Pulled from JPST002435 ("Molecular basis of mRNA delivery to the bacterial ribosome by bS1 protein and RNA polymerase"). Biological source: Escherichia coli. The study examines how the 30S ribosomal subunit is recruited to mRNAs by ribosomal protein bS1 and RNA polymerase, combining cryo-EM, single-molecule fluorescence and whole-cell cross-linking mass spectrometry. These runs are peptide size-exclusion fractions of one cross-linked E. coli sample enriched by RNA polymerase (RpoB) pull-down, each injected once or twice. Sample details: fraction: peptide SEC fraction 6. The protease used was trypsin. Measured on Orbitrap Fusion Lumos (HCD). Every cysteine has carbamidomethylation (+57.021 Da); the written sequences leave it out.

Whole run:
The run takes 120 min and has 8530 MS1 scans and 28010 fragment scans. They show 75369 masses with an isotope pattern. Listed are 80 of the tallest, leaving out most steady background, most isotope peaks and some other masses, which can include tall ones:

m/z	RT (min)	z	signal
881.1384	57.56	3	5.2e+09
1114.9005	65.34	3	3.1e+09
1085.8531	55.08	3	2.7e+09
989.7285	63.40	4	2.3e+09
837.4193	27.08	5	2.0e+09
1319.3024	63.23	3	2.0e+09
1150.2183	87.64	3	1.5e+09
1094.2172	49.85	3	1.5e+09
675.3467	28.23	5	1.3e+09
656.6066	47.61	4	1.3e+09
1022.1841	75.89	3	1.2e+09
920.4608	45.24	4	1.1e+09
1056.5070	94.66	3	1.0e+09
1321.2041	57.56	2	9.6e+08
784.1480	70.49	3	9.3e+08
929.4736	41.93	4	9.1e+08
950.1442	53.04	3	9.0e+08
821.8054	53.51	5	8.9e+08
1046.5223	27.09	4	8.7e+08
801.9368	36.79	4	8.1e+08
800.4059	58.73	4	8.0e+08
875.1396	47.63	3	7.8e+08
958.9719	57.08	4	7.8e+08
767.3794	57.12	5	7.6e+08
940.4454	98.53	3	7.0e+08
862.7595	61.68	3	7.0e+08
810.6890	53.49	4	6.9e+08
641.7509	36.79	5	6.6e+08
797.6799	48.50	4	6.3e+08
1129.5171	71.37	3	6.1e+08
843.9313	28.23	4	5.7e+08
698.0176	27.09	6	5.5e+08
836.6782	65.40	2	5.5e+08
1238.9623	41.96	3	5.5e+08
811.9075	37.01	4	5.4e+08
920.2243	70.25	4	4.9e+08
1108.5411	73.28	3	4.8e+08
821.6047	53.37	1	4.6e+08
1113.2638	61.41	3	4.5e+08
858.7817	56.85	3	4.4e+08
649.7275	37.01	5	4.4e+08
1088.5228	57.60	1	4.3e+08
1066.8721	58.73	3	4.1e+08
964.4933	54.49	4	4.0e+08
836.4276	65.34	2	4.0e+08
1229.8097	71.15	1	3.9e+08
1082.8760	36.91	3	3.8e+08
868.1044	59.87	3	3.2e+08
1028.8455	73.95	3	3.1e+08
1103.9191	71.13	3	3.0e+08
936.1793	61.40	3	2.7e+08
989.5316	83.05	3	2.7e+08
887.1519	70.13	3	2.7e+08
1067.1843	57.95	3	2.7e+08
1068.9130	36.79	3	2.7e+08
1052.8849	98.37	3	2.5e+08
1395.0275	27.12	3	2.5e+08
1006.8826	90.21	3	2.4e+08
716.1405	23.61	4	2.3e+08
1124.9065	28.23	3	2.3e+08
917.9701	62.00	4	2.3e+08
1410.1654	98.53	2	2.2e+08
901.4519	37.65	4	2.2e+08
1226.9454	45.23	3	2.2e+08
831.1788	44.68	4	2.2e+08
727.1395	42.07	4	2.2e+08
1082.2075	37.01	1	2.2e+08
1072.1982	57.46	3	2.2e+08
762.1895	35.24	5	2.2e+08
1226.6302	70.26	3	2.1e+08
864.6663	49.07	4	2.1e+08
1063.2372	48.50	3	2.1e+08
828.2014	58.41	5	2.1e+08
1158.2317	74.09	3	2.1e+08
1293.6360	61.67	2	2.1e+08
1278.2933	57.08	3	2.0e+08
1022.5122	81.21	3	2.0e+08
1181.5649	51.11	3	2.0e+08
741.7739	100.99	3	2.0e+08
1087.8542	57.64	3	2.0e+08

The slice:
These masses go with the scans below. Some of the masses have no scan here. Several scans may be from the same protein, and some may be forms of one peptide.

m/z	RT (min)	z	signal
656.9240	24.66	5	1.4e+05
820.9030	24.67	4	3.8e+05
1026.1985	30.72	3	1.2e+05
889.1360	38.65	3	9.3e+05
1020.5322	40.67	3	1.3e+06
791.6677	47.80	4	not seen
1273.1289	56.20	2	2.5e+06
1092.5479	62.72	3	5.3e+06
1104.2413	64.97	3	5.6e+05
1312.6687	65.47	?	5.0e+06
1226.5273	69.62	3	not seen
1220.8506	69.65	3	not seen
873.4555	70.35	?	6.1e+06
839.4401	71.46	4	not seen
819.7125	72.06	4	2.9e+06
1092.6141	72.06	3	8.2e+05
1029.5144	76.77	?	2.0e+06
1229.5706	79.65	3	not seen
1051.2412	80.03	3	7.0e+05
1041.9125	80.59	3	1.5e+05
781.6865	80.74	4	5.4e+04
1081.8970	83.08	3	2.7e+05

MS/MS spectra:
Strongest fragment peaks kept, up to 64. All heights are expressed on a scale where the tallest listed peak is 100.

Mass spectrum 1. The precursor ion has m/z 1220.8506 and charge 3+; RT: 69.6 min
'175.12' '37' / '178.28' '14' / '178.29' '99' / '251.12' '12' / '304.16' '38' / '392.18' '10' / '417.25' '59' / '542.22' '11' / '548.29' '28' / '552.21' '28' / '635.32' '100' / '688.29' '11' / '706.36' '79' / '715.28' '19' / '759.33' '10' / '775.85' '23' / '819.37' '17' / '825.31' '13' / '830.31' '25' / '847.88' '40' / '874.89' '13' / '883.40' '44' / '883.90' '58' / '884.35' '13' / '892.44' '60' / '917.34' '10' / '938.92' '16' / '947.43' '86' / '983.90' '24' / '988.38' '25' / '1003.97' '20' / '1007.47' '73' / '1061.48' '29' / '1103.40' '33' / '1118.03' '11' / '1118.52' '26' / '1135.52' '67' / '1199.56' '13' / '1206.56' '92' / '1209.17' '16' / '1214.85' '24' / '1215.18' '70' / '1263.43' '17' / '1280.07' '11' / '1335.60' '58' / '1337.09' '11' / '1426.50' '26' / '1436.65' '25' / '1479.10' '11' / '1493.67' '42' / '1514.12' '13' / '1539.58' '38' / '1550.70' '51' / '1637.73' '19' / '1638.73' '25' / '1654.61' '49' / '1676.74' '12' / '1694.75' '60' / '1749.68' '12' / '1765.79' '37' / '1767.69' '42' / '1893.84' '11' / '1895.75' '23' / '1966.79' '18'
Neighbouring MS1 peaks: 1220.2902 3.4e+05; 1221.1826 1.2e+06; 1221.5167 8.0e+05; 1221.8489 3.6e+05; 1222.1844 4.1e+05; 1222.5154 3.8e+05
Hits:
1. MFSGEYDSADCYLDIQAGSGGTEAQDWASMLER, 99%
From: Peptide chain release factor 2 (prfB, P66024)
Annotated peaks: [(175.12, "y1"), (251.12, "a2"), (304.16, "y2"), (392.18, "internal YLD"), (417.25, "y3"), (548.29, "y4"), (552.21, "b5"), (635.32, "y5"), (706.36, "y6"), (715.28, "b6"), (775.85, "y14++"), (819.37, "y15++"), (830.31, "b7"), (847.88, "y16++"), (883.40, "y17++"), (883.90, "y17++ isotope"), (892.44, "y7"), (917.34, "b8"), (947.43, "y18++"), (988.38, "b9"), (1003.97, "y19++"), (1007.47, "y8"), (1061.48, "y20++"), (1103.40, "b10"), (1118.03, "y21++"), (1118.52, "y21++ isotope"), (1135.52, "y9"), (1199.56, "y22++"), (1206.56, "y10"), (1214.85, "parent-H2O+++"), (1215.18, "parent-NH3+++"), (1263.43, "b11"), (1335.60, "y11"), (1337.09, "y24++"), (1426.50, "b12"), (1436.65, "y12"), (1493.67, "y13"), (1539.58, "b13"), (1550.70, "y14"), (1637.73, "y15"), (1638.73, "y15 isotope"), (1654.61, "b14"), (1676.74, "y16-H2O"), (1694.75, "y16"), (1749.68, "b15-H2O"), (1765.79, "y17"), (1767.69, "b15"), (1893.84, "y18"), (1895.75, "b16"), (1966.79, "b17")]

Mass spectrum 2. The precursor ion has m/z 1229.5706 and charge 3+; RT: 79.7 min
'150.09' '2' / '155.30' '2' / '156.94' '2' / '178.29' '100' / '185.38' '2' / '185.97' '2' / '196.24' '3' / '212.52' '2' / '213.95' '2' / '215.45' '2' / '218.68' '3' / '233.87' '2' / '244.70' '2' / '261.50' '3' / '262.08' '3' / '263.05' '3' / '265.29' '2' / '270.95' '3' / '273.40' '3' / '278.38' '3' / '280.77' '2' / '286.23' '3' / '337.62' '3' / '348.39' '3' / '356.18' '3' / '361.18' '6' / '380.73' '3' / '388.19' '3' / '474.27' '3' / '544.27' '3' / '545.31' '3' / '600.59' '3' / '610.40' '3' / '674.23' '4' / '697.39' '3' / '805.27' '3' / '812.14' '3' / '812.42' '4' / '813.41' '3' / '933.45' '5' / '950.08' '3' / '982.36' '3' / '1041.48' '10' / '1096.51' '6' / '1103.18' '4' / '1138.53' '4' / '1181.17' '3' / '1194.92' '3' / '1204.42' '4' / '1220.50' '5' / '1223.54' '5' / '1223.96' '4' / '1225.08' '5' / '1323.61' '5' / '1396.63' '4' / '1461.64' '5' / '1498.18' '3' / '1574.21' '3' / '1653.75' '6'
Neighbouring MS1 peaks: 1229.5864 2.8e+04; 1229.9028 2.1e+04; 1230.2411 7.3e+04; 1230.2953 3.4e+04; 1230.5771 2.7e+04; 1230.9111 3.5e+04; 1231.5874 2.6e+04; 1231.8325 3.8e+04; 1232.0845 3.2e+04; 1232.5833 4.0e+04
Hits:
1. DQMVGPWQVPVANCAVTTASLDSYYGEAMAIGER, 90%
From: Phosphoribosylformylglycinamidine synthase (purL, Q8XA46)
Annotated peaks: [(361.18, "y3"), (474.27, "y4"), (545.31, "y5"), (933.45, "y9"), (1041.48, "b9"), (1096.51, "y10"), (1138.53, "b10"), (1323.61, "y25++"), (1461.64, "y13"), (1653.75, "b15")]

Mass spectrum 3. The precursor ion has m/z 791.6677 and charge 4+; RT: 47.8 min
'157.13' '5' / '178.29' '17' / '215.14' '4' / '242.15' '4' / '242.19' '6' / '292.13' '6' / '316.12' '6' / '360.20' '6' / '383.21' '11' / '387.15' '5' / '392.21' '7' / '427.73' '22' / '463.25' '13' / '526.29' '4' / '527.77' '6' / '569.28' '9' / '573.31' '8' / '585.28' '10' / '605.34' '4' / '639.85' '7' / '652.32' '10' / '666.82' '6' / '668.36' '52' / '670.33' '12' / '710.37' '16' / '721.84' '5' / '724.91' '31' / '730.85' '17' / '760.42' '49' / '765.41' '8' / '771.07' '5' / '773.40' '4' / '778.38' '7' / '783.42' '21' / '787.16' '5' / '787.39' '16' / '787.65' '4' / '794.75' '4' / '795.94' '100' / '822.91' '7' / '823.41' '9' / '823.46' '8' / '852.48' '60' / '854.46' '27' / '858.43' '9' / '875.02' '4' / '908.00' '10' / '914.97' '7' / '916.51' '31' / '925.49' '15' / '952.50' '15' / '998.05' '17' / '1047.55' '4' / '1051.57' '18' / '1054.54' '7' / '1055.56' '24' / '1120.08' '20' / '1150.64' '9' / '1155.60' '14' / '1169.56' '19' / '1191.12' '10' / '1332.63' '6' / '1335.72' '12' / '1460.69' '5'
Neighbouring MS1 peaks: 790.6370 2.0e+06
Hits:
1. GHAGFVTLAAEDYQLAALGQVVELHNVGQR, 99%
From: 2-octaprenyl-6-methoxyphenol hydroxylase (ubiH, P25534)
Annotated peaks: [(215.14, "internal TL"), (242.15, "internal QL"), (292.13, "internal YQ"), (316.12, "internal AED"), (360.20, "y3"), (383.21, "b8-H2O++"), (387.15, "internal AAED"), (392.21, "b8++"), (427.73, "b9++"), (463.25, "b10++"), (526.29, "y9++"), (527.77, "b11++"), (569.28, "b6"), (573.31, "y5"), (585.28, "b12++"), (639.85, "y11++"), (652.32, "b7-H2O"), (666.82, "b13++"), (668.36, "y12++"), (670.33, "b7"), (710.37, "y6"), (721.84, "b14-H2O++"), (724.91, "y13++"), (730.85, "b14++"), (760.42, "y14++"), (765.41, "b8-H2O"), (778.38, "b15-H2O++"), (783.42, "b8"), (787.16, "parent-H2O++++"), (787.39, "b15++"), (795.94, "y15++"), (822.91, "b16++"), (823.41, "b16++ isotope"), (823.46, "y7"), (852.48, "y16++"), (854.46, "b9"), (858.43, "b17++"), (908.00, "y17-NH3++"), (914.97, "b18++"), (916.51, "y17++"), (925.49, "b10"), (952.50, "y8"), (998.05, "y18++"), (1051.57, "y9"), (1054.54, "b11"), (1055.56, "y19++"), (1120.08, "y20++"), (1150.64, "y10"), (1155.60, "y21++"), (1169.56, "b12"), (1191.12, "y22++"), (1332.63, "b13"), (1335.72, "y12"), (1460.69, "b14")]

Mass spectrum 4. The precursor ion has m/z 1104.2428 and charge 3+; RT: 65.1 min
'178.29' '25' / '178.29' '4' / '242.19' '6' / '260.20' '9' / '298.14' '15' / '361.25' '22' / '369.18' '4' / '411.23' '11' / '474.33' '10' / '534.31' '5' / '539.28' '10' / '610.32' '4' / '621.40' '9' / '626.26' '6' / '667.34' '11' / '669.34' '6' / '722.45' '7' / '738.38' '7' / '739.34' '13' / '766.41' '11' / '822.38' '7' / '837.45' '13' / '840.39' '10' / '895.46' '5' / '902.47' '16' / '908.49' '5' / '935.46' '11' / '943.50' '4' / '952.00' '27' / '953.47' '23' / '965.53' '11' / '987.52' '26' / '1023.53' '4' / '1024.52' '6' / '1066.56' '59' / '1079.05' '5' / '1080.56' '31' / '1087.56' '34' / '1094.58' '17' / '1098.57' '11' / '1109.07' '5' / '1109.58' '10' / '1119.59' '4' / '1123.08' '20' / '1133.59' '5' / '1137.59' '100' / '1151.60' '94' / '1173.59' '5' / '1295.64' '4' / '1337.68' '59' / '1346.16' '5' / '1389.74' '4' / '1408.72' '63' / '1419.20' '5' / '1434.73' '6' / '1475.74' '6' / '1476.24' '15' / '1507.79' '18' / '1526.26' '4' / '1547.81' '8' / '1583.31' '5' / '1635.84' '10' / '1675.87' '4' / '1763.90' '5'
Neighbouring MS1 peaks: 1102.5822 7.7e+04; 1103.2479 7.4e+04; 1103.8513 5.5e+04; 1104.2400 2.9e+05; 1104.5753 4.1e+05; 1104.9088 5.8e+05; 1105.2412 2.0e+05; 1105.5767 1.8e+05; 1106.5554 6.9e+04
Hits:
1. AHQSSDITLLAPAELQQVAWGENETFLTLK, 99%
From: 2-octaprenylphenol hydroxylase (ubiI, P25535)
Annotated peaks: [(242.19, "y2-H2O"), (260.20, "y2"), (298.14, "internal PAE"), (361.25, "y3"), (369.18, "internal APAE"), (411.23, "internal PAEL"), (474.33, "y4"), (539.28, "y9-NH3++"), (621.40, "y5"), (626.26, "b6"), (667.34, "internal PAELQQ"), (669.34, "y11++"), (722.45, "y6"), (739.34, "b7"), (822.38, "b8-H2O"), (840.39, "b8"), (902.47, "b17++"), (935.46, "b9-H2O"), (943.50, "b18-NH3++"), (952.00, "b18++"), (953.47, "b9"), (965.53, "y8"), (987.52, "b19++"), (1066.56, "b10"), (1079.05, "y19-NH3++"), (1080.56, "b20++"), (1087.56, "y19++"), (1094.58, "y9"), (1098.57, "parent-NH3+++"), (1109.07, "b21++"), (1109.58, "b21++ isotope"), (1119.59, "b11-H2O"), (1123.08, "y20++"), (1133.59, "y10-H2O"), (1137.59, "b11"), (1151.60, "y10"), (1173.59, "b22++"), (1337.68, "y11"), (1408.72, "y12"), (1419.20, "b26++"), (1434.73, "b14"), (1475.74, "b27++"), (1476.24, "b27++ isotope"), (1507.79, "y13"), (1526.26, "b28++"), (1547.81, "b15"), (1635.84, "y14"), (1675.87, "b16"), (1763.90, "y15")]

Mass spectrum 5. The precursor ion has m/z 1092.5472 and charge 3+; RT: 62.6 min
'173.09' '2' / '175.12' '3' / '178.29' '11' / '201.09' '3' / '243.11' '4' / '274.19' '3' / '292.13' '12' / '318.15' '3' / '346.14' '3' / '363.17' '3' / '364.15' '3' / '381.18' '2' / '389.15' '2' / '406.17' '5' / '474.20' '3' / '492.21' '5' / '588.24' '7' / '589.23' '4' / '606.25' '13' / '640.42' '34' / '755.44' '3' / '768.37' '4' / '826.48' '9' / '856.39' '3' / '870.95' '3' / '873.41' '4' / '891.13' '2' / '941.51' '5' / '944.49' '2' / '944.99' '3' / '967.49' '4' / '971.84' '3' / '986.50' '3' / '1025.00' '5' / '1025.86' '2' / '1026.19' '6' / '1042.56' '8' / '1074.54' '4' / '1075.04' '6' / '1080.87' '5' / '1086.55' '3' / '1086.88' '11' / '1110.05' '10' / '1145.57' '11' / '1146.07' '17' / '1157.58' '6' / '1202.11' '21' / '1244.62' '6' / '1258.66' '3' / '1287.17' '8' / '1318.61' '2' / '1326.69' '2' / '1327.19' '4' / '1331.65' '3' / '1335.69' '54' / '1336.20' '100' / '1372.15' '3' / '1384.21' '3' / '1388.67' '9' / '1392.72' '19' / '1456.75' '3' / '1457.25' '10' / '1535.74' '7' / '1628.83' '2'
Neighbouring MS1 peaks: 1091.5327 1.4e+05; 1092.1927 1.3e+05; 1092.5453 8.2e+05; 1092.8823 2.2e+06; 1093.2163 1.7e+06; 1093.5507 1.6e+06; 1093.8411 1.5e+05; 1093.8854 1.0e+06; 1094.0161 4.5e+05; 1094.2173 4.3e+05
Hits:
1. EAYQNPGILAAVDREIFGSSDTDADPVAVVR, 99%
From: tRNA-dihydrouridine(20/20a) synthase (dusA, Q8X5V6)
Annotated peaks: [(173.09, "a2"), (175.12, "y1"), (201.09, "b2"), (243.11, "internal QN"), (274.19, "y2"), (292.13, "internal YQ"), (346.14, "b3-H2O"), (363.17, "internal AYQ"), (364.15, "b3"), (406.17, "internal YQN"), (474.20, "b4-H2O"), (492.21, "b4"), (588.24, "b5-H2O"), (589.23, "b5-NH3"), (606.25, "b5"), (640.42, "y6"), (755.44, "y7"), (768.37, "y15++"), (826.48, "y8"), (856.39, "b8-NH3"), (870.95, "b16++"), (873.41, "b8"), (941.51, "y9"), (944.49, "b17++"), (944.99, "b17++ isotope"), (967.49, "y18++"), (986.50, "b9"), (1025.00, "y19++"), (1025.86, "y29+++"), (1026.19, "y29+++ isotope"), (1042.56, "y10"), (1074.54, "y20++"), (1075.04, "y20++ isotope"), (1086.55, "parent-H2O+++"), (1086.88, "parent-NH3+++"), (1110.05, "y21++"), (1145.57, "y22++"), (1146.07, "y22++ isotope"), (1157.58, "y11"), (1202.11, "y23++"), (1244.62, "y12"), (1258.66, "y24++"), (1287.17, "y25++"), (1318.61, "b25++"), (1326.69, "y26-H2O++"), (1327.19, "y26-NH3++"), (1331.65, "y13"), (1335.69, "y26++"), (1336.20, "y26++ isotope"), (1384.21, "y27-NH3++"), (1388.67, "y14"), (1392.72, "y27++"), (1456.75, "y28++"), (1457.25, "y28++ isotope"), (1535.74, "y15")]

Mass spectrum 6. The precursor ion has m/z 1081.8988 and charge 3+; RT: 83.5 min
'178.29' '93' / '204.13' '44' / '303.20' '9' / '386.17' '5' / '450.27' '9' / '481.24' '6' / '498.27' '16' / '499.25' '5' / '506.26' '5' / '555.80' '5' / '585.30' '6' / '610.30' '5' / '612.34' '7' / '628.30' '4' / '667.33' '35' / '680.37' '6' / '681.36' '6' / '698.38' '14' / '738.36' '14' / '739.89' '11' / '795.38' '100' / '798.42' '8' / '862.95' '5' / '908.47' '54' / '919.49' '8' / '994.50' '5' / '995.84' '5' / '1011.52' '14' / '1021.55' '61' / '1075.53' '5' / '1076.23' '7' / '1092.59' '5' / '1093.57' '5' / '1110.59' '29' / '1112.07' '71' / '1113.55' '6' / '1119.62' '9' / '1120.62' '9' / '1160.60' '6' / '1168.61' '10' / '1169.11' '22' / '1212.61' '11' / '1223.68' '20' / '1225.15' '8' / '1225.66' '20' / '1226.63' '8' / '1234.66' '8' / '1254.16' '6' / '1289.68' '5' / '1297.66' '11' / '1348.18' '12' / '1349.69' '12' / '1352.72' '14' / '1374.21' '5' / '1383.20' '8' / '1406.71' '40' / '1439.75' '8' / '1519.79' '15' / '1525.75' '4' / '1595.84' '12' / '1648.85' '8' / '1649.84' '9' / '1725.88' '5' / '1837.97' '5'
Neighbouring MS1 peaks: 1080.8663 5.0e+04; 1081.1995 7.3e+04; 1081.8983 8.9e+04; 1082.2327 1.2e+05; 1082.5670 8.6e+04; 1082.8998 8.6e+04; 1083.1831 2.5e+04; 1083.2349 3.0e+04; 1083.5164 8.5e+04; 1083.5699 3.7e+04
Hits:
1. LGNNVSIGANAVIESGVELGDNVIIGAGCFVGK, 99%
From: UDP-3-O-(3-hydroxymyristoyl)glucosamine N-acyltransferase (lpxD, P65323)
Annotated peaks: [(204.13, "y2"), (303.20, "y3"), (386.17, "internal GDNV"), (450.27, "y4"), (481.24, "b5-NH3"), (498.27, "b5"), (585.30, "b6"), (610.30, "y5"), (667.33, "y6"), (680.37, "b7-H2O"), (681.36, "b7-NH3"), (698.38, "b7"), (738.36, "y7"), (795.38, "y8"), (908.47, "y9"), (994.50, "b11-NH3"), (1011.52, "b11"), (1021.55, "y10"), (1076.23, "parent-NH3+++"), (1092.59, "b12-H2O"), (1093.57, "b12-NH3"), (1110.59, "b12"), (1120.62, "y11"), (1223.68, "b13"), (1234.66, "y12"), (1349.69, "y13"), (1352.72, "b14"), (1406.71, "y14"), (1439.75, "b15"), (1519.79, "y15"), (1595.84, "b17"), (1648.85, "y16"), (1649.84, "y16 isotope"), (1837.97, "b19")]

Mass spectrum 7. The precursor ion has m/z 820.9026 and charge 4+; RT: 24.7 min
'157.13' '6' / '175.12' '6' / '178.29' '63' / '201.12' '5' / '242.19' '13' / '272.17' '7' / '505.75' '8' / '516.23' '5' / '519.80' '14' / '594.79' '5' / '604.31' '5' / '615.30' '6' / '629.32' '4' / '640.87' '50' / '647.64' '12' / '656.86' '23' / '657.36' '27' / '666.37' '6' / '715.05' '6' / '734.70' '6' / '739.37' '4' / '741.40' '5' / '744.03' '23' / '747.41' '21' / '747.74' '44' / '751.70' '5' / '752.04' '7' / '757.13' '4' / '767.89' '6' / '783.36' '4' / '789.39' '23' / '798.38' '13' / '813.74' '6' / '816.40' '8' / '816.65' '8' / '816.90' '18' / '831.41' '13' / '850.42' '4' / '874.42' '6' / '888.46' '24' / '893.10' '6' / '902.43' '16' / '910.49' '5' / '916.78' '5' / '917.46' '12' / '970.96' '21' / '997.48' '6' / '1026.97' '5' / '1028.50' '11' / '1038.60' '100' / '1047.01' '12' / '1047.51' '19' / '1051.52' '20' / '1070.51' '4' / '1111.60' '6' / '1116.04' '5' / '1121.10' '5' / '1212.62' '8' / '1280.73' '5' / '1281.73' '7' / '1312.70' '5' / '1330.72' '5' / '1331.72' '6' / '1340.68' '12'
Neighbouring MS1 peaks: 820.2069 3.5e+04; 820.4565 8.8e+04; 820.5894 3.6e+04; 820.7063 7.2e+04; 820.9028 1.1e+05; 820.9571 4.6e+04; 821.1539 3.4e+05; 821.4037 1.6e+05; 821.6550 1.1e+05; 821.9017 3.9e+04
Hits:
1. AADREAVESVLAQHGLADCVHYVGQAVSGDR, 99%
From: Phosphoribosylformylglycinamidine synthase (purL, Q8XA46)
Annotated peaks: [(175.12, "y1"), (505.75, "b10-H2O++"), (594.79, "y11++"), (604.31, "y6"), (647.64, "y18+++"), (739.37, "b14++"), (744.03, "b21+++"), (751.70, "y21+++"), (752.04, "y21+++ isotope"), (767.89, "b15++"), (789.39, "y8"), (798.38, "b22+++"), (813.74, "y23+++"), (816.40, "parent-H2O++++"), (816.65, "parent-NH3++++"), (816.90, "parent-NH3++++ isotope"), (831.41, "b23+++"), (850.42, "b24+++"), (888.46, "y9"), (893.10, "b25+++"), (902.43, "y17++"), (916.78, "b26+++"), (917.46, "b18++"), (970.96, "y18++"), (997.48, "b19++"), (1028.50, "b10"), (1047.01, "b20++"), (1047.51, "b20++ isotope"), (1051.52, "y10"), (1070.51, "y20++"), (1212.62, "b12"), (1340.68, "b13")]

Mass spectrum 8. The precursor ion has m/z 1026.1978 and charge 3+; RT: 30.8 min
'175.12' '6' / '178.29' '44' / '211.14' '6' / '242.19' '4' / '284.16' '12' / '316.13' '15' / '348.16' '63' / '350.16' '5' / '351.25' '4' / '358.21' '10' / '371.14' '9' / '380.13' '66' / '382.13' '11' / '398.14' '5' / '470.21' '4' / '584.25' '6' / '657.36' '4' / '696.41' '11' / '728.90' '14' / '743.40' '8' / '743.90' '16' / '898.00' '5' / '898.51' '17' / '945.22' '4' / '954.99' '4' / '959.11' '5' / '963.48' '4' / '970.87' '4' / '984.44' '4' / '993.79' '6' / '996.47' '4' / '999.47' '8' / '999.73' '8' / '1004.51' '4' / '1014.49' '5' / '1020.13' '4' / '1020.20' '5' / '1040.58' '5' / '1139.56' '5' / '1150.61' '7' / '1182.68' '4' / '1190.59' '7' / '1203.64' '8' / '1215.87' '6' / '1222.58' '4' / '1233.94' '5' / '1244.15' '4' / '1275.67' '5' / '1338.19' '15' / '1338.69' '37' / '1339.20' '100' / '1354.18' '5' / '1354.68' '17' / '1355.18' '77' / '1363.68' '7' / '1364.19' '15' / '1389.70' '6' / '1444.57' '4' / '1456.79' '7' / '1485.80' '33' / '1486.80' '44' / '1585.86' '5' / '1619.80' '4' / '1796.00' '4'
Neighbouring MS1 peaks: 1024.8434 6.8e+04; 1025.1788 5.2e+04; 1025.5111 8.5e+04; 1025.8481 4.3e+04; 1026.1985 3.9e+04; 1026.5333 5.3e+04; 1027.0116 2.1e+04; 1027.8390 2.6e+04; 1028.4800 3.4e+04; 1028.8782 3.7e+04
Hits:
1. VTVTGMGM(ox)VMRPITEPGVYSSGIPLQPNK via the M+1 peak, 45%
2. VTVTGMGMVM(ox)RPITEPGVYSSGIPLQPNK via the M+1 peak, 30%
3. VTVTGM(ox)GMVMRPITEPGVYSSGIPLQPNK via the M+1 peak, 5%
Positional isomers that this scan does not fully resolve.
From: UDP-3-O-(3-hydroxymyristoyl)glucosamine N-acyltransferase (lpxD, P65323)
Annotated peaks (first sequence): [(358.21, "y3"), (696.41, "y6"), (728.90, "y14++"), (1020.20, "parent-NH3+++"), (1040.58, "y10"), (1190.59, "b23++"), (1203.64, "y11"), (1244.15, "y23++"), (1338.19, "y25++"), (1338.69, "y25++ isotope"), (1339.20, "y25++ 2nd isotope"), (1389.70, "b13"), (1456.79, "y14"), (1619.80, "b15")]

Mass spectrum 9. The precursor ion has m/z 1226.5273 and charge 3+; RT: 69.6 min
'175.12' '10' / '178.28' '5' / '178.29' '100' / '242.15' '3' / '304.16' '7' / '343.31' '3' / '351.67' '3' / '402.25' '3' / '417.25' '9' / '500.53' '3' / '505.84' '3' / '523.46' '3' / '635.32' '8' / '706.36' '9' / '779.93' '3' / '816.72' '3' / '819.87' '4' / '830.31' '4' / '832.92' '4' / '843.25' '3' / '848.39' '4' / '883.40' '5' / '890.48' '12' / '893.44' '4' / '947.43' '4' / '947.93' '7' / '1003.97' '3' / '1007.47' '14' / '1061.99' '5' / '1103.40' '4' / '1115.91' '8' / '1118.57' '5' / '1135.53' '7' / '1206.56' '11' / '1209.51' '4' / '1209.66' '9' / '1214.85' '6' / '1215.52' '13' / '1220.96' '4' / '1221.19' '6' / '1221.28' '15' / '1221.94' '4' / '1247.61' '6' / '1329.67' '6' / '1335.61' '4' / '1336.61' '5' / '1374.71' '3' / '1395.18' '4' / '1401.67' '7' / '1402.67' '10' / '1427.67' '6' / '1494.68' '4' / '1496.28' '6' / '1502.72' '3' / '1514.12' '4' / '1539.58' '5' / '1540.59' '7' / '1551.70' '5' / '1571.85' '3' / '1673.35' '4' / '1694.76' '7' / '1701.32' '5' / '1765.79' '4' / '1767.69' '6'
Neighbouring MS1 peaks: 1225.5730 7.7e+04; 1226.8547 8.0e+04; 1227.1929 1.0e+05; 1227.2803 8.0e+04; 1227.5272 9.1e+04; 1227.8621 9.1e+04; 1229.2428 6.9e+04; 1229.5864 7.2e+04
Hits:
1. M(ox)FSGEYDSADCYLDIQAGSGGTEAQDWASMLER via the M+1 peak, 90%
From: Peptide chain release factor 2 (prfB, P66024)
Annotated peaks: [(175.12, "y1"), (304.16, "y2"), (417.25, "y3"), (635.32, "y5"), (706.36, "y6"), (883.40, "y17++"), (947.43, "y18++"), (947.93, "y18++ isotope"), (1003.97, "y19++"), (1007.47, "y8"), (1135.53, "y9"), (1206.56, "y10"), (1335.61, "y11"), (1336.61, "y11 isotope"), (1694.76, "y16"), (1765.79, "y17")]

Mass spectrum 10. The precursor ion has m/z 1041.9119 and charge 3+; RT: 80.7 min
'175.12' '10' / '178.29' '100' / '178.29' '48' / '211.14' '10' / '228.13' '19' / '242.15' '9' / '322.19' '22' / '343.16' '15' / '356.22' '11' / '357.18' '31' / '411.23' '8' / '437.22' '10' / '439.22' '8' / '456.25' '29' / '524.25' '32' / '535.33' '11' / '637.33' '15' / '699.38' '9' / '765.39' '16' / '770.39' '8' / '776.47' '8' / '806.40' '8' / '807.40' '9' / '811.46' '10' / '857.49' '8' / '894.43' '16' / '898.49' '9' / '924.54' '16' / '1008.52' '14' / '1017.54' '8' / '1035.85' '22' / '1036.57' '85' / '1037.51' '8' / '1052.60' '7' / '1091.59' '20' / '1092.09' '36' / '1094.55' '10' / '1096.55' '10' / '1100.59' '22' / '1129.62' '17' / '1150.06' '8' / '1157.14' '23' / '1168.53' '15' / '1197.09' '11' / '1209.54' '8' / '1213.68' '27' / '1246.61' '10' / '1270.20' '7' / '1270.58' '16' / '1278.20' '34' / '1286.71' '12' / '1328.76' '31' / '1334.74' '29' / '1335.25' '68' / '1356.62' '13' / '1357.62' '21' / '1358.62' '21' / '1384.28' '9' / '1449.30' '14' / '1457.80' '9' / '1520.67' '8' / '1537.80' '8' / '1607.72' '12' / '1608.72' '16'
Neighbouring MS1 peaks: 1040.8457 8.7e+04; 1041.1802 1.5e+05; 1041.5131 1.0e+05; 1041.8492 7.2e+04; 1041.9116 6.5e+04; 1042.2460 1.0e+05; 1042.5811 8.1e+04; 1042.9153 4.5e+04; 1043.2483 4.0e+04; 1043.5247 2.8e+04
Hits:
1. LNEVIELLQPAW(kyn)QKEPDLNLLQFLQK, 85%
From: Protein YihD (yihD, P0ADQ1)
Annotated peaks: [(228.13, "b2"), (242.15, "internal LQ"), (343.16, "internal NEV"), (356.22, "internal IEL"), (357.18, "b3"), (439.22, "b4-NH3"), (456.25, "b4"), (535.33, "y4"), (776.47, "y6"), (811.46, "b7"), (857.49, "y14++"), (898.49, "b15++"), (924.54, "b8"), (1036.57, "y17++"), (1052.60, "b9"), (1091.59, "y18-H2O++"), (1092.09, "y18-NH3++"), (1100.59, "y18++"), (1157.14, "y19++"), (1213.68, "y20++"), (1278.20, "y21++"), (1328.76, "y11"), (1334.74, "y22++"), (1335.25, "y22++ isotope"), (1384.28, "y23++"), (1457.80, "y12")]

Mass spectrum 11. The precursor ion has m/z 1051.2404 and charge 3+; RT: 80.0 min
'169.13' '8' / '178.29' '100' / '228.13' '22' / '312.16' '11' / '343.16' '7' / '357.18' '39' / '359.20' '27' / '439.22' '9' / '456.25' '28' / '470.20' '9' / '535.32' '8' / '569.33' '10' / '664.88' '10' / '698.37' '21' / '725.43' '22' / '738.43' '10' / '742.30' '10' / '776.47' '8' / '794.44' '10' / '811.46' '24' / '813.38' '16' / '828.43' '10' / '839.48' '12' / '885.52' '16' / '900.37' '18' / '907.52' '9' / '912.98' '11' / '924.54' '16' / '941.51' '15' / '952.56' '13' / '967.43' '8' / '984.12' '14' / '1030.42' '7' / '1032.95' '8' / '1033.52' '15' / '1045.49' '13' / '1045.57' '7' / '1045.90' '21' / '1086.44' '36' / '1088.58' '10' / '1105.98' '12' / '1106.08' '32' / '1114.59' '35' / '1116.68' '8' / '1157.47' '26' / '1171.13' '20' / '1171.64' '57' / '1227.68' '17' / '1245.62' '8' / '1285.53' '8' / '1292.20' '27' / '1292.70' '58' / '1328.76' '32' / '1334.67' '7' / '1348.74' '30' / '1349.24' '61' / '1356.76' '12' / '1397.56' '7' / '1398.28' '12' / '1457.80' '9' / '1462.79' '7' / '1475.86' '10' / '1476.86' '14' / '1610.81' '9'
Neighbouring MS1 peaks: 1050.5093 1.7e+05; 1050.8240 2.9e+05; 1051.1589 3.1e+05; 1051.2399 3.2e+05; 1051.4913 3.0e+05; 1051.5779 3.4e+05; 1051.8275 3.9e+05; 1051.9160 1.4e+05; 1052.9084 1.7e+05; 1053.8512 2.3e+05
Hits:
1. LNEVIELLQPAW(diox)QKEPDLNLLQFLQK, 35%
From: Protein YihD (yihD, P0ADQ1), if the peptide is right
Annotated peaks: [(228.13, "b2"), (343.16, "internal NEV"), (357.18, "b3"), (439.22, "b4-NH3"), (456.25, "b4"), (535.32, "y4"), (569.33, "b5"), (664.88, "y11++"), (698.37, "b6"), (776.47, "y6"), (794.44, "b7-NH3"), (811.46, "b7"), (907.52, "b8-NH3"), (924.54, "b8"), (1045.57, "parent-NH3+++"), (1045.90, "parent-NH3+++ isotope"), (1106.08, "y18-NH3++"), (1114.59, "y18++"), (1116.68, "y9"), (1171.13, "y19++"), (1227.68, "y20++"), (1292.20, "y21++"), (1292.70, "y21++ isotope"), (1328.76, "y11"), (1348.74, "y22++"), (1349.24, "y22++ isotope"), (1398.28, "y23++"), (1457.80, "y12"), (1462.79, "y24++")]

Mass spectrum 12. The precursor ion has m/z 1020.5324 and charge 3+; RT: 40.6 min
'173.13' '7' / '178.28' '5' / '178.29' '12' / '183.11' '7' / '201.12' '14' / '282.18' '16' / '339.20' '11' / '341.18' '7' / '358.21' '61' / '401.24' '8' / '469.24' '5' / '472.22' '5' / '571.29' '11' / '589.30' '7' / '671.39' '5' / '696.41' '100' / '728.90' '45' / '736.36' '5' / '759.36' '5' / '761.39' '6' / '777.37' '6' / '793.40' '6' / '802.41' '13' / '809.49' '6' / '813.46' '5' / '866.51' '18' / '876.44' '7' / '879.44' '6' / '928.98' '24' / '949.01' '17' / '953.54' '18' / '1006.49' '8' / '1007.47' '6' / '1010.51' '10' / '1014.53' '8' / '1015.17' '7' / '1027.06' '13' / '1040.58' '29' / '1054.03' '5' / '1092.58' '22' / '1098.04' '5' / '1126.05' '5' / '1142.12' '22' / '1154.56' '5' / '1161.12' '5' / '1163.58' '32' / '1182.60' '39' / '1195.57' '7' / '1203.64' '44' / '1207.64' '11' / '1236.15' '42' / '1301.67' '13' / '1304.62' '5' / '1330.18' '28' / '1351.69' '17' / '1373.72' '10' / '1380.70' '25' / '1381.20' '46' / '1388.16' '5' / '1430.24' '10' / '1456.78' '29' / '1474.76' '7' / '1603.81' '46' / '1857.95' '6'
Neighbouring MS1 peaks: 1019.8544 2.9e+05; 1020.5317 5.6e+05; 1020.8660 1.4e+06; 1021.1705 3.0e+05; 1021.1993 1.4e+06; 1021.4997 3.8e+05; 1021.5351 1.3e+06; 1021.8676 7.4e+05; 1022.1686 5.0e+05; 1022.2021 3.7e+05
Hits:
1. VTVTGMGMVMRPITEPGVYSSGIPLQPNK, 99%
From: UDP-3-O-(3-hydroxymyristoyl)glucosamine N-acyltransferase (lpxD, P65323)
Annotated peaks: [(173.13, "a2"), (183.11, "b2-H2O"), (201.12, "b2"), (282.18, "b3-H2O"), (339.20, "internal PLQ"), (341.18, "y3-NH3"), (358.21, "y3"), (401.24, "b4"), (469.24, "y4-NH3"), (571.29, "b6-H2O"), (589.30, "b6"), (696.41, "y6"), (728.90, "y14++"), (759.36, "b8-H2O"), (777.37, "b8"), (802.41, "b15++"), (809.49, "y7"), (866.51, "y8"), (876.44, "b9"), (879.44, "b17++"), (928.98, "b18++"), (949.01, "y18++"), (953.54, "y9"), (1007.47, "b10"), (1010.51, "b19++"), (1014.53, "parent-H2O+++"), (1027.06, "y19++"), (1040.58, "y10"), (1054.03, "b20++"), (1092.58, "y20++"), (1126.05, "b22++"), (1142.12, "y21++"), (1163.58, "b11"), (1182.60, "b23++"), (1203.64, "y11"), (1207.64, "y22++"), (1236.15, "y23++"), (1301.67, "y24++"), (1330.18, "y25++"), (1351.69, "b26++"), (1373.72, "b13"), (1380.70, "y26++"), (1381.20, "y26++ isotope"), (1430.24, "y27++"), (1456.78, "y14"), (1474.76, "b14"), (1603.81, "b15")]

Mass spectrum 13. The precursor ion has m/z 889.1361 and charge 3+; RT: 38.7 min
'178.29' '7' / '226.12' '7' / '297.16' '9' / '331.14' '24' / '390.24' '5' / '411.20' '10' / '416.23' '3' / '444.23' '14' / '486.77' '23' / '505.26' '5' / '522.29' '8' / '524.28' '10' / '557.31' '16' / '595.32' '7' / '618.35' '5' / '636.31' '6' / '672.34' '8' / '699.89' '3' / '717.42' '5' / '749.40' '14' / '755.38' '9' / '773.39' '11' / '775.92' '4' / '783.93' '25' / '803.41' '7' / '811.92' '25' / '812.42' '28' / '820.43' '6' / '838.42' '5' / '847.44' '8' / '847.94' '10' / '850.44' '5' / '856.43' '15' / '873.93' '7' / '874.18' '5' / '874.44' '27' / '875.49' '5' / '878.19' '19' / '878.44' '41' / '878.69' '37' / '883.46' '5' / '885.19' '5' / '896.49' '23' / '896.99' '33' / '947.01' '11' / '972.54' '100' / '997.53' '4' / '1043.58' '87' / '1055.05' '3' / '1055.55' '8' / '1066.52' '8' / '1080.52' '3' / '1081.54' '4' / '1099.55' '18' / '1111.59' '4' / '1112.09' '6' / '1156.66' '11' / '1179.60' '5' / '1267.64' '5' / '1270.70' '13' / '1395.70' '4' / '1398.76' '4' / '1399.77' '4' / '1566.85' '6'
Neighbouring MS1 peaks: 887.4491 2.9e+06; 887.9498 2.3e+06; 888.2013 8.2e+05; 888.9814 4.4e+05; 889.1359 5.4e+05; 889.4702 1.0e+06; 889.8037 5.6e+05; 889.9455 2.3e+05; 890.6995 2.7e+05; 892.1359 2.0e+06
Hits:
1. MAQILDTTPQPAQNIAPSAVIDATAK, 99%
From: UDP-3-O-(3-hydroxymyristoyl)glucosamine N-acyltransferase (lpxD, P65323)
Annotated peaks: [(226.12, "internal PQ"), (297.16, "internal QPA"), (331.14, "b3"), (390.24, "y4"), (411.20, "internal PAQN"), (416.23, "a4"), (444.23, "b4"), (486.77, "y10++"), (505.26, "y5"), (522.29, "y11++"), (524.28, "internal PAQNI"), (557.31, "b5"), (595.32, "internal PAQNIA"), (618.35, "y6"), (636.31, "internal PQPAQN"), (672.34, "b6"), (699.89, "y14++"), (717.42, "y7"), (755.38, "b7-H2O"), (773.39, "b7"), (783.93, "y16++"), (856.43, "b8-H2O"), (874.44, "b8"), (875.49, "y9"), (883.46, "parent-NH3+++"), (896.49, "y18++"), (896.99, "y18++ isotope"), (947.01, "y19++"), (972.54, "y10"), (997.53, "y20++"), (1043.58, "y11"), (1055.05, "y21++"), (1055.55, "y21++ isotope"), (1081.54, "b10-H2O"), (1099.55, "b10"), (1111.59, "y22++"), (1112.09, "y22++ isotope"), (1156.66, "y12"), (1267.64, "b12"), (1270.70, "y13"), (1395.70, "b13"), (1398.76, "y14"), (1399.77, "y14 isotope"), (1566.85, "y16")]

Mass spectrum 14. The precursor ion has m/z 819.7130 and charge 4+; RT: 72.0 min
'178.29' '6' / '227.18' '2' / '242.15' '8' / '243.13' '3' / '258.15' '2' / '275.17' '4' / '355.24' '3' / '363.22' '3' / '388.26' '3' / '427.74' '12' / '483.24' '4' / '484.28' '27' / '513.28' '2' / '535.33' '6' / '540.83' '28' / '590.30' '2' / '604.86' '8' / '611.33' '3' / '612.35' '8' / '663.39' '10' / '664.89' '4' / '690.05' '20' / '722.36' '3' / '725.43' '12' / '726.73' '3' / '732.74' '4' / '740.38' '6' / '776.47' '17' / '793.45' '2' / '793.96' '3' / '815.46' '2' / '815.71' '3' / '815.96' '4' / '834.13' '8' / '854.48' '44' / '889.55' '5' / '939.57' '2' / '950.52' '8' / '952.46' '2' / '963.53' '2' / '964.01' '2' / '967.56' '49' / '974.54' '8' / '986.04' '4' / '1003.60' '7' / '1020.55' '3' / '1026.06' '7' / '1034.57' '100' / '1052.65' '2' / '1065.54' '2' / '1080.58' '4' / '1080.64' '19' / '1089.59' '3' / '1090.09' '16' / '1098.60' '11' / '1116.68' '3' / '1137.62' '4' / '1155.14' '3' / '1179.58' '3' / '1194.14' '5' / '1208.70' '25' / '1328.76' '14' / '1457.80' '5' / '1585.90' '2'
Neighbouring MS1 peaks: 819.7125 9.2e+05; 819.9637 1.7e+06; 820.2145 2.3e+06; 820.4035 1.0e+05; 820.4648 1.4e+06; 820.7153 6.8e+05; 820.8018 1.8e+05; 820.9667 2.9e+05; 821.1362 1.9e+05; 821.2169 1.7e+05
Against scan 10, the neutral mass is about 152.11 Da heavier. Recurring here: that scan's y4, y6, y11 and y12. Shifted by that mass, divided by the ion's charge: scan 10's b15++ to 974.54 (b16++ here).
Hits:
1. RLNEVIELLQPAWQKEPDLNLLQFLQK, 99%
From: Protein YihD (yihD, P0ADQ1)
Annotated peaks: [(227.18, "internal LL"), (242.15, "internal LQ"), (243.13, "internal IE"), (258.15, "y2-NH3"), (275.17, "y2"), (355.24, "internal LLQ"), (363.22, "b6++"), (388.26, "y3"), (427.74, "b7++"), (483.24, "internal QPAW"), (484.28, "b8++"), (513.28, "b4"), (535.33, "y4"), (540.83, "b9++"), (604.86, "b10++"), (611.33, "internal PAWQK"), (612.35, "b5"), (663.39, "y5"), (664.89, "y11++"), (690.05, "y17+++"), (725.43, "b6"), (732.74, "y18+++"), (740.38, "internal PAWQKE"), (776.47, "y6"), (793.45, "y13++"), (793.96, "y13++ isotope"), (815.46, "parent-NH3++++"), (815.71, "parent-NH3++++ isotope"), (815.96, "parent-NH3++++ 2nd isotope"), (834.13, "b21+++"), (854.48, "b7"), (889.55, "y7"), (939.57, "a8"), (950.52, "y15++"), (963.53, "b24+++"), (967.56, "b8"), (974.54, "b16++"), (986.04, "y16++"), (1003.60, "y8"), (1026.06, "y17-NH3++"), (1034.57, "y17++"), (1052.65, "a9"), (1080.58, "b18++"), (1080.64, "b9"), (1089.59, "y18-H2O++"), (1090.09, "y18-NH3++"), (1098.60, "y18++"), (1116.68, "y9"), (1155.14, "y19++"), (1194.14, "b20++"), (1208.70, "b10"), (1328.76, "y11"), (1457.80, "y12"), (1585.90, "y13")]

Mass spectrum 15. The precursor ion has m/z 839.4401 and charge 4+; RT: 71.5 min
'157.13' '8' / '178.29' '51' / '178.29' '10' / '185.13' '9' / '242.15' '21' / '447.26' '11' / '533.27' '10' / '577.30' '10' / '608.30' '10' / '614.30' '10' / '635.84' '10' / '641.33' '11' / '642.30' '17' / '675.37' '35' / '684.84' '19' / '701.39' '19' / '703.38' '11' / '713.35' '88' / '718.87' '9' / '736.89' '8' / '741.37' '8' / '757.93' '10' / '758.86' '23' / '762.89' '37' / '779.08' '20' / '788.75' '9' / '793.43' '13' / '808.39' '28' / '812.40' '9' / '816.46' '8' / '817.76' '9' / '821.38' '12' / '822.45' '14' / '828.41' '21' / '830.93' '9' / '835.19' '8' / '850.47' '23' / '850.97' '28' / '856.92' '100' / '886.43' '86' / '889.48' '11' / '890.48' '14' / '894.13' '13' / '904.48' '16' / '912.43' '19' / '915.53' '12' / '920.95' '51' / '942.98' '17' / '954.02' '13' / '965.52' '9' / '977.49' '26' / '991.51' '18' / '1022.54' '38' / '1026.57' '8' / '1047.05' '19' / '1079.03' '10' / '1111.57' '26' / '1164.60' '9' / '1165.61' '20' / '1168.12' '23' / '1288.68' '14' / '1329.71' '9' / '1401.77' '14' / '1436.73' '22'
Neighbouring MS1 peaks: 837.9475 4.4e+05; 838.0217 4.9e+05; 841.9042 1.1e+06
Hits:
1. FSLVEVTQSPSLLLQGMVGSQMPIAVSHGEGR, 99%
From: Phosphoribosylformylglycinamidine synthase (purL, Q8XA46)
Annotated peaks: [(157.13, "internal IA-CO"), (185.13, "internal IA"), (242.15, "internal LQ"), (447.26, "b4"), (577.30, "y11++"), (614.30, "y18+++"), (641.33, "y12++"), (642.30, "y6"), (675.37, "b6"), (684.84, "y13++"), (713.35, "y14++"), (741.37, "y7"), (762.89, "y15++"), (788.75, "y23+++"), (812.40, "y8"), (817.76, "y24+++"), (828.41, "y16++"), (835.19, "parent-NH3++++"), (856.92, "y17++"), (894.13, "y26+++"), (904.48, "b8"), (912.43, "y18-NH3++"), (920.95, "y18++"), (977.49, "y19++"), (991.51, "b9"), (1022.54, "y10"), (1288.68, "b12"), (1401.77, "b13")]

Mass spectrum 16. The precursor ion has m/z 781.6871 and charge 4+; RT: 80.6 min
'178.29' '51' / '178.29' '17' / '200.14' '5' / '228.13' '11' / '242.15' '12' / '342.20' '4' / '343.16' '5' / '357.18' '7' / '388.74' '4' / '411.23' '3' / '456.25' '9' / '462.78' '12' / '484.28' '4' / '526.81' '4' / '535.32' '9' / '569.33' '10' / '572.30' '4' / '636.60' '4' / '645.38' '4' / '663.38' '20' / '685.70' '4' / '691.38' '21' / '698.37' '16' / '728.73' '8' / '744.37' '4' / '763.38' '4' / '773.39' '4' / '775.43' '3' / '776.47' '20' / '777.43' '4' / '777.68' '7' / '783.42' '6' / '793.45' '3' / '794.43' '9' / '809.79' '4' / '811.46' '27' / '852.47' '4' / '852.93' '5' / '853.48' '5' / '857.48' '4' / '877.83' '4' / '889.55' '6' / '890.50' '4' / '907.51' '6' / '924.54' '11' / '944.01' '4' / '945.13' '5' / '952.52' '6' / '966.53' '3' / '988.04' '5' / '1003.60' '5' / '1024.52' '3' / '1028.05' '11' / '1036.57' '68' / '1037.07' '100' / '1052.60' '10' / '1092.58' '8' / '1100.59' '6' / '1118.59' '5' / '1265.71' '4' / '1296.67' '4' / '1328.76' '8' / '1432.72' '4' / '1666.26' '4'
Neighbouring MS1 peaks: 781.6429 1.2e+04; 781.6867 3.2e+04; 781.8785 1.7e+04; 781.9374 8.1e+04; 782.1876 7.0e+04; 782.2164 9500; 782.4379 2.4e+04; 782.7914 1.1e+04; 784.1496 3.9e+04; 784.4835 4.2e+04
The same neutral mass as scan 10, at another charge and at about the same time. The peaks in common include that scan's b8, b9, y4, y6, y11, y14++, y17++ and y18++.
Hits:
1. LNEVIELLQPAW(kyn)QKEPDLNLLQFLQK, 90%
From: Protein YihD (yihD, P0ADQ1)
Annotated peaks: [(200.14, "a2"), (228.13, "b2"), (242.15, "internal LQ"), (342.20, "internal EVI"), (343.16, "internal NEV"), (357.18, "b3"), (388.74, "y6++"), (456.25, "b4"), (484.28, "internal ELLQ"), (535.32, "y4"), (569.33, "b5"), (663.38, "y5"), (691.38, "y17+++"), (698.37, "b6"), (744.37, "internal PAW(kyn)QKE"), (776.47, "y6"), (777.43, "parent-NH3++++"), (777.68, "parent-NH3++++ isotope"), (793.45, "y13++"), (794.43, "b7-NH3"), (811.46, "b7"), (852.47, "y21+++"), (857.48, "y14++"), (889.55, "y7"), (907.51, "b8-NH3"), (924.54, "b8"), (944.01, "y15-NH3++"), (952.52, "y15++"), (988.04, "y16++"), (1003.60, "y8"), (1028.05, "y17-NH3++"), (1036.57, "y17++"), (1037.07, "y17++ isotope"), (1052.60, "b9"), (1100.59, "y18++"), (1328.76, "y11")]

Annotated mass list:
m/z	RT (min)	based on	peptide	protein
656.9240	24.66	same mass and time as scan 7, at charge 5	AADREAVESVLAQHGLADCVHYVGQAVSGDR	purL
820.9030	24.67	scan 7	AADREAVESVLAQHGLADCVHYVGQAVSGDR	purL
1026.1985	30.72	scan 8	VTVTGMGM(ox)VMRPITEPGVYSSGIPLQPNK via the M+1 peak (site uncertain)	lpxD
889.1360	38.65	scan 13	MAQILDTTPQPAQNIAPSAVIDATAK	lpxD
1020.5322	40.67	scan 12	VTVTGMGMVMRPITEPGVYSSGIPLQPNK	lpxD
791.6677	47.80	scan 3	GHAGFVTLAAEDYQLAALGQVVELHNVGQR	ubiH
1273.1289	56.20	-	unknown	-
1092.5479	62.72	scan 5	EAYQNPGILAAVDREIFGSSDTDADPVAVVR	dusA
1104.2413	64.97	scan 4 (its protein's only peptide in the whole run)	AHQSSDITLLAPAELQQVAWGENETFLTLK	ubiI (rests on one peptide)
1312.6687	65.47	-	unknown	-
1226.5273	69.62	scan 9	M(ox)FSGEYDSADCYLDIQAGSGGTEAQDWASMLER via the M+1 peak	prfB
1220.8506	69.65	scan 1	MFSGEYDSADCYLDIQAGSGGTEAQDWASMLER	prfB
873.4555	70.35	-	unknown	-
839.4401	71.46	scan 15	FSLVEVTQSPSLLLQGMVGSQMPIAVSHGEGR	purL
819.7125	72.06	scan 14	RLNEVIELLQPAWQKEPDLNLLQFLQK	yihD
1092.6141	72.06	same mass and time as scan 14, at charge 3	RLNEVIELLQPAWQKEPDLNLLQFLQK	yihD
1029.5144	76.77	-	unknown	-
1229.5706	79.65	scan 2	DQMVGPWQVPVANCAVTTASLDSYYGEAMAIGER	purL
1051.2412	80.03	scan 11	LNEVIELLQPAW(diox)QKEPDLNLLQFLQK (only a guess)	yihD, if the peptide is right
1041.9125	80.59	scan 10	LNEVIELLQPAW(kyn)QKEPDLNLLQFLQK	yihD
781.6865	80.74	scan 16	LNEVIELLQPAW(kyn)QKEPDLNLLQFLQK	yihD
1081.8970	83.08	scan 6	LGNNVSIGANAVIESGVELGDNVIIGAGCFVGK	lpxD

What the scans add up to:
- Scans 2, 7 and 15: 3 peptides of Phosphoribosylformylglycinamidine synthase (purL, Q8XA46). These scans cover residues 667-700, 933-963 and 1169-1200 of its 1295 residues.
- Scans 6, 8, 12 and 13: 3 peptides of UDP-3-O-(3-hydroxymyristoyl)glucosamine N-acyltransferase (lpxD, P65323). These scans cover residues 86-144 and 283-311 of its 341 residues.
- Scans 10, 14 and 16: 2 peptides of Protein YihD (yihD, P0ADQ1). These scans cover residues 5-31 of its 89 residues. Scan 11 may belong here too.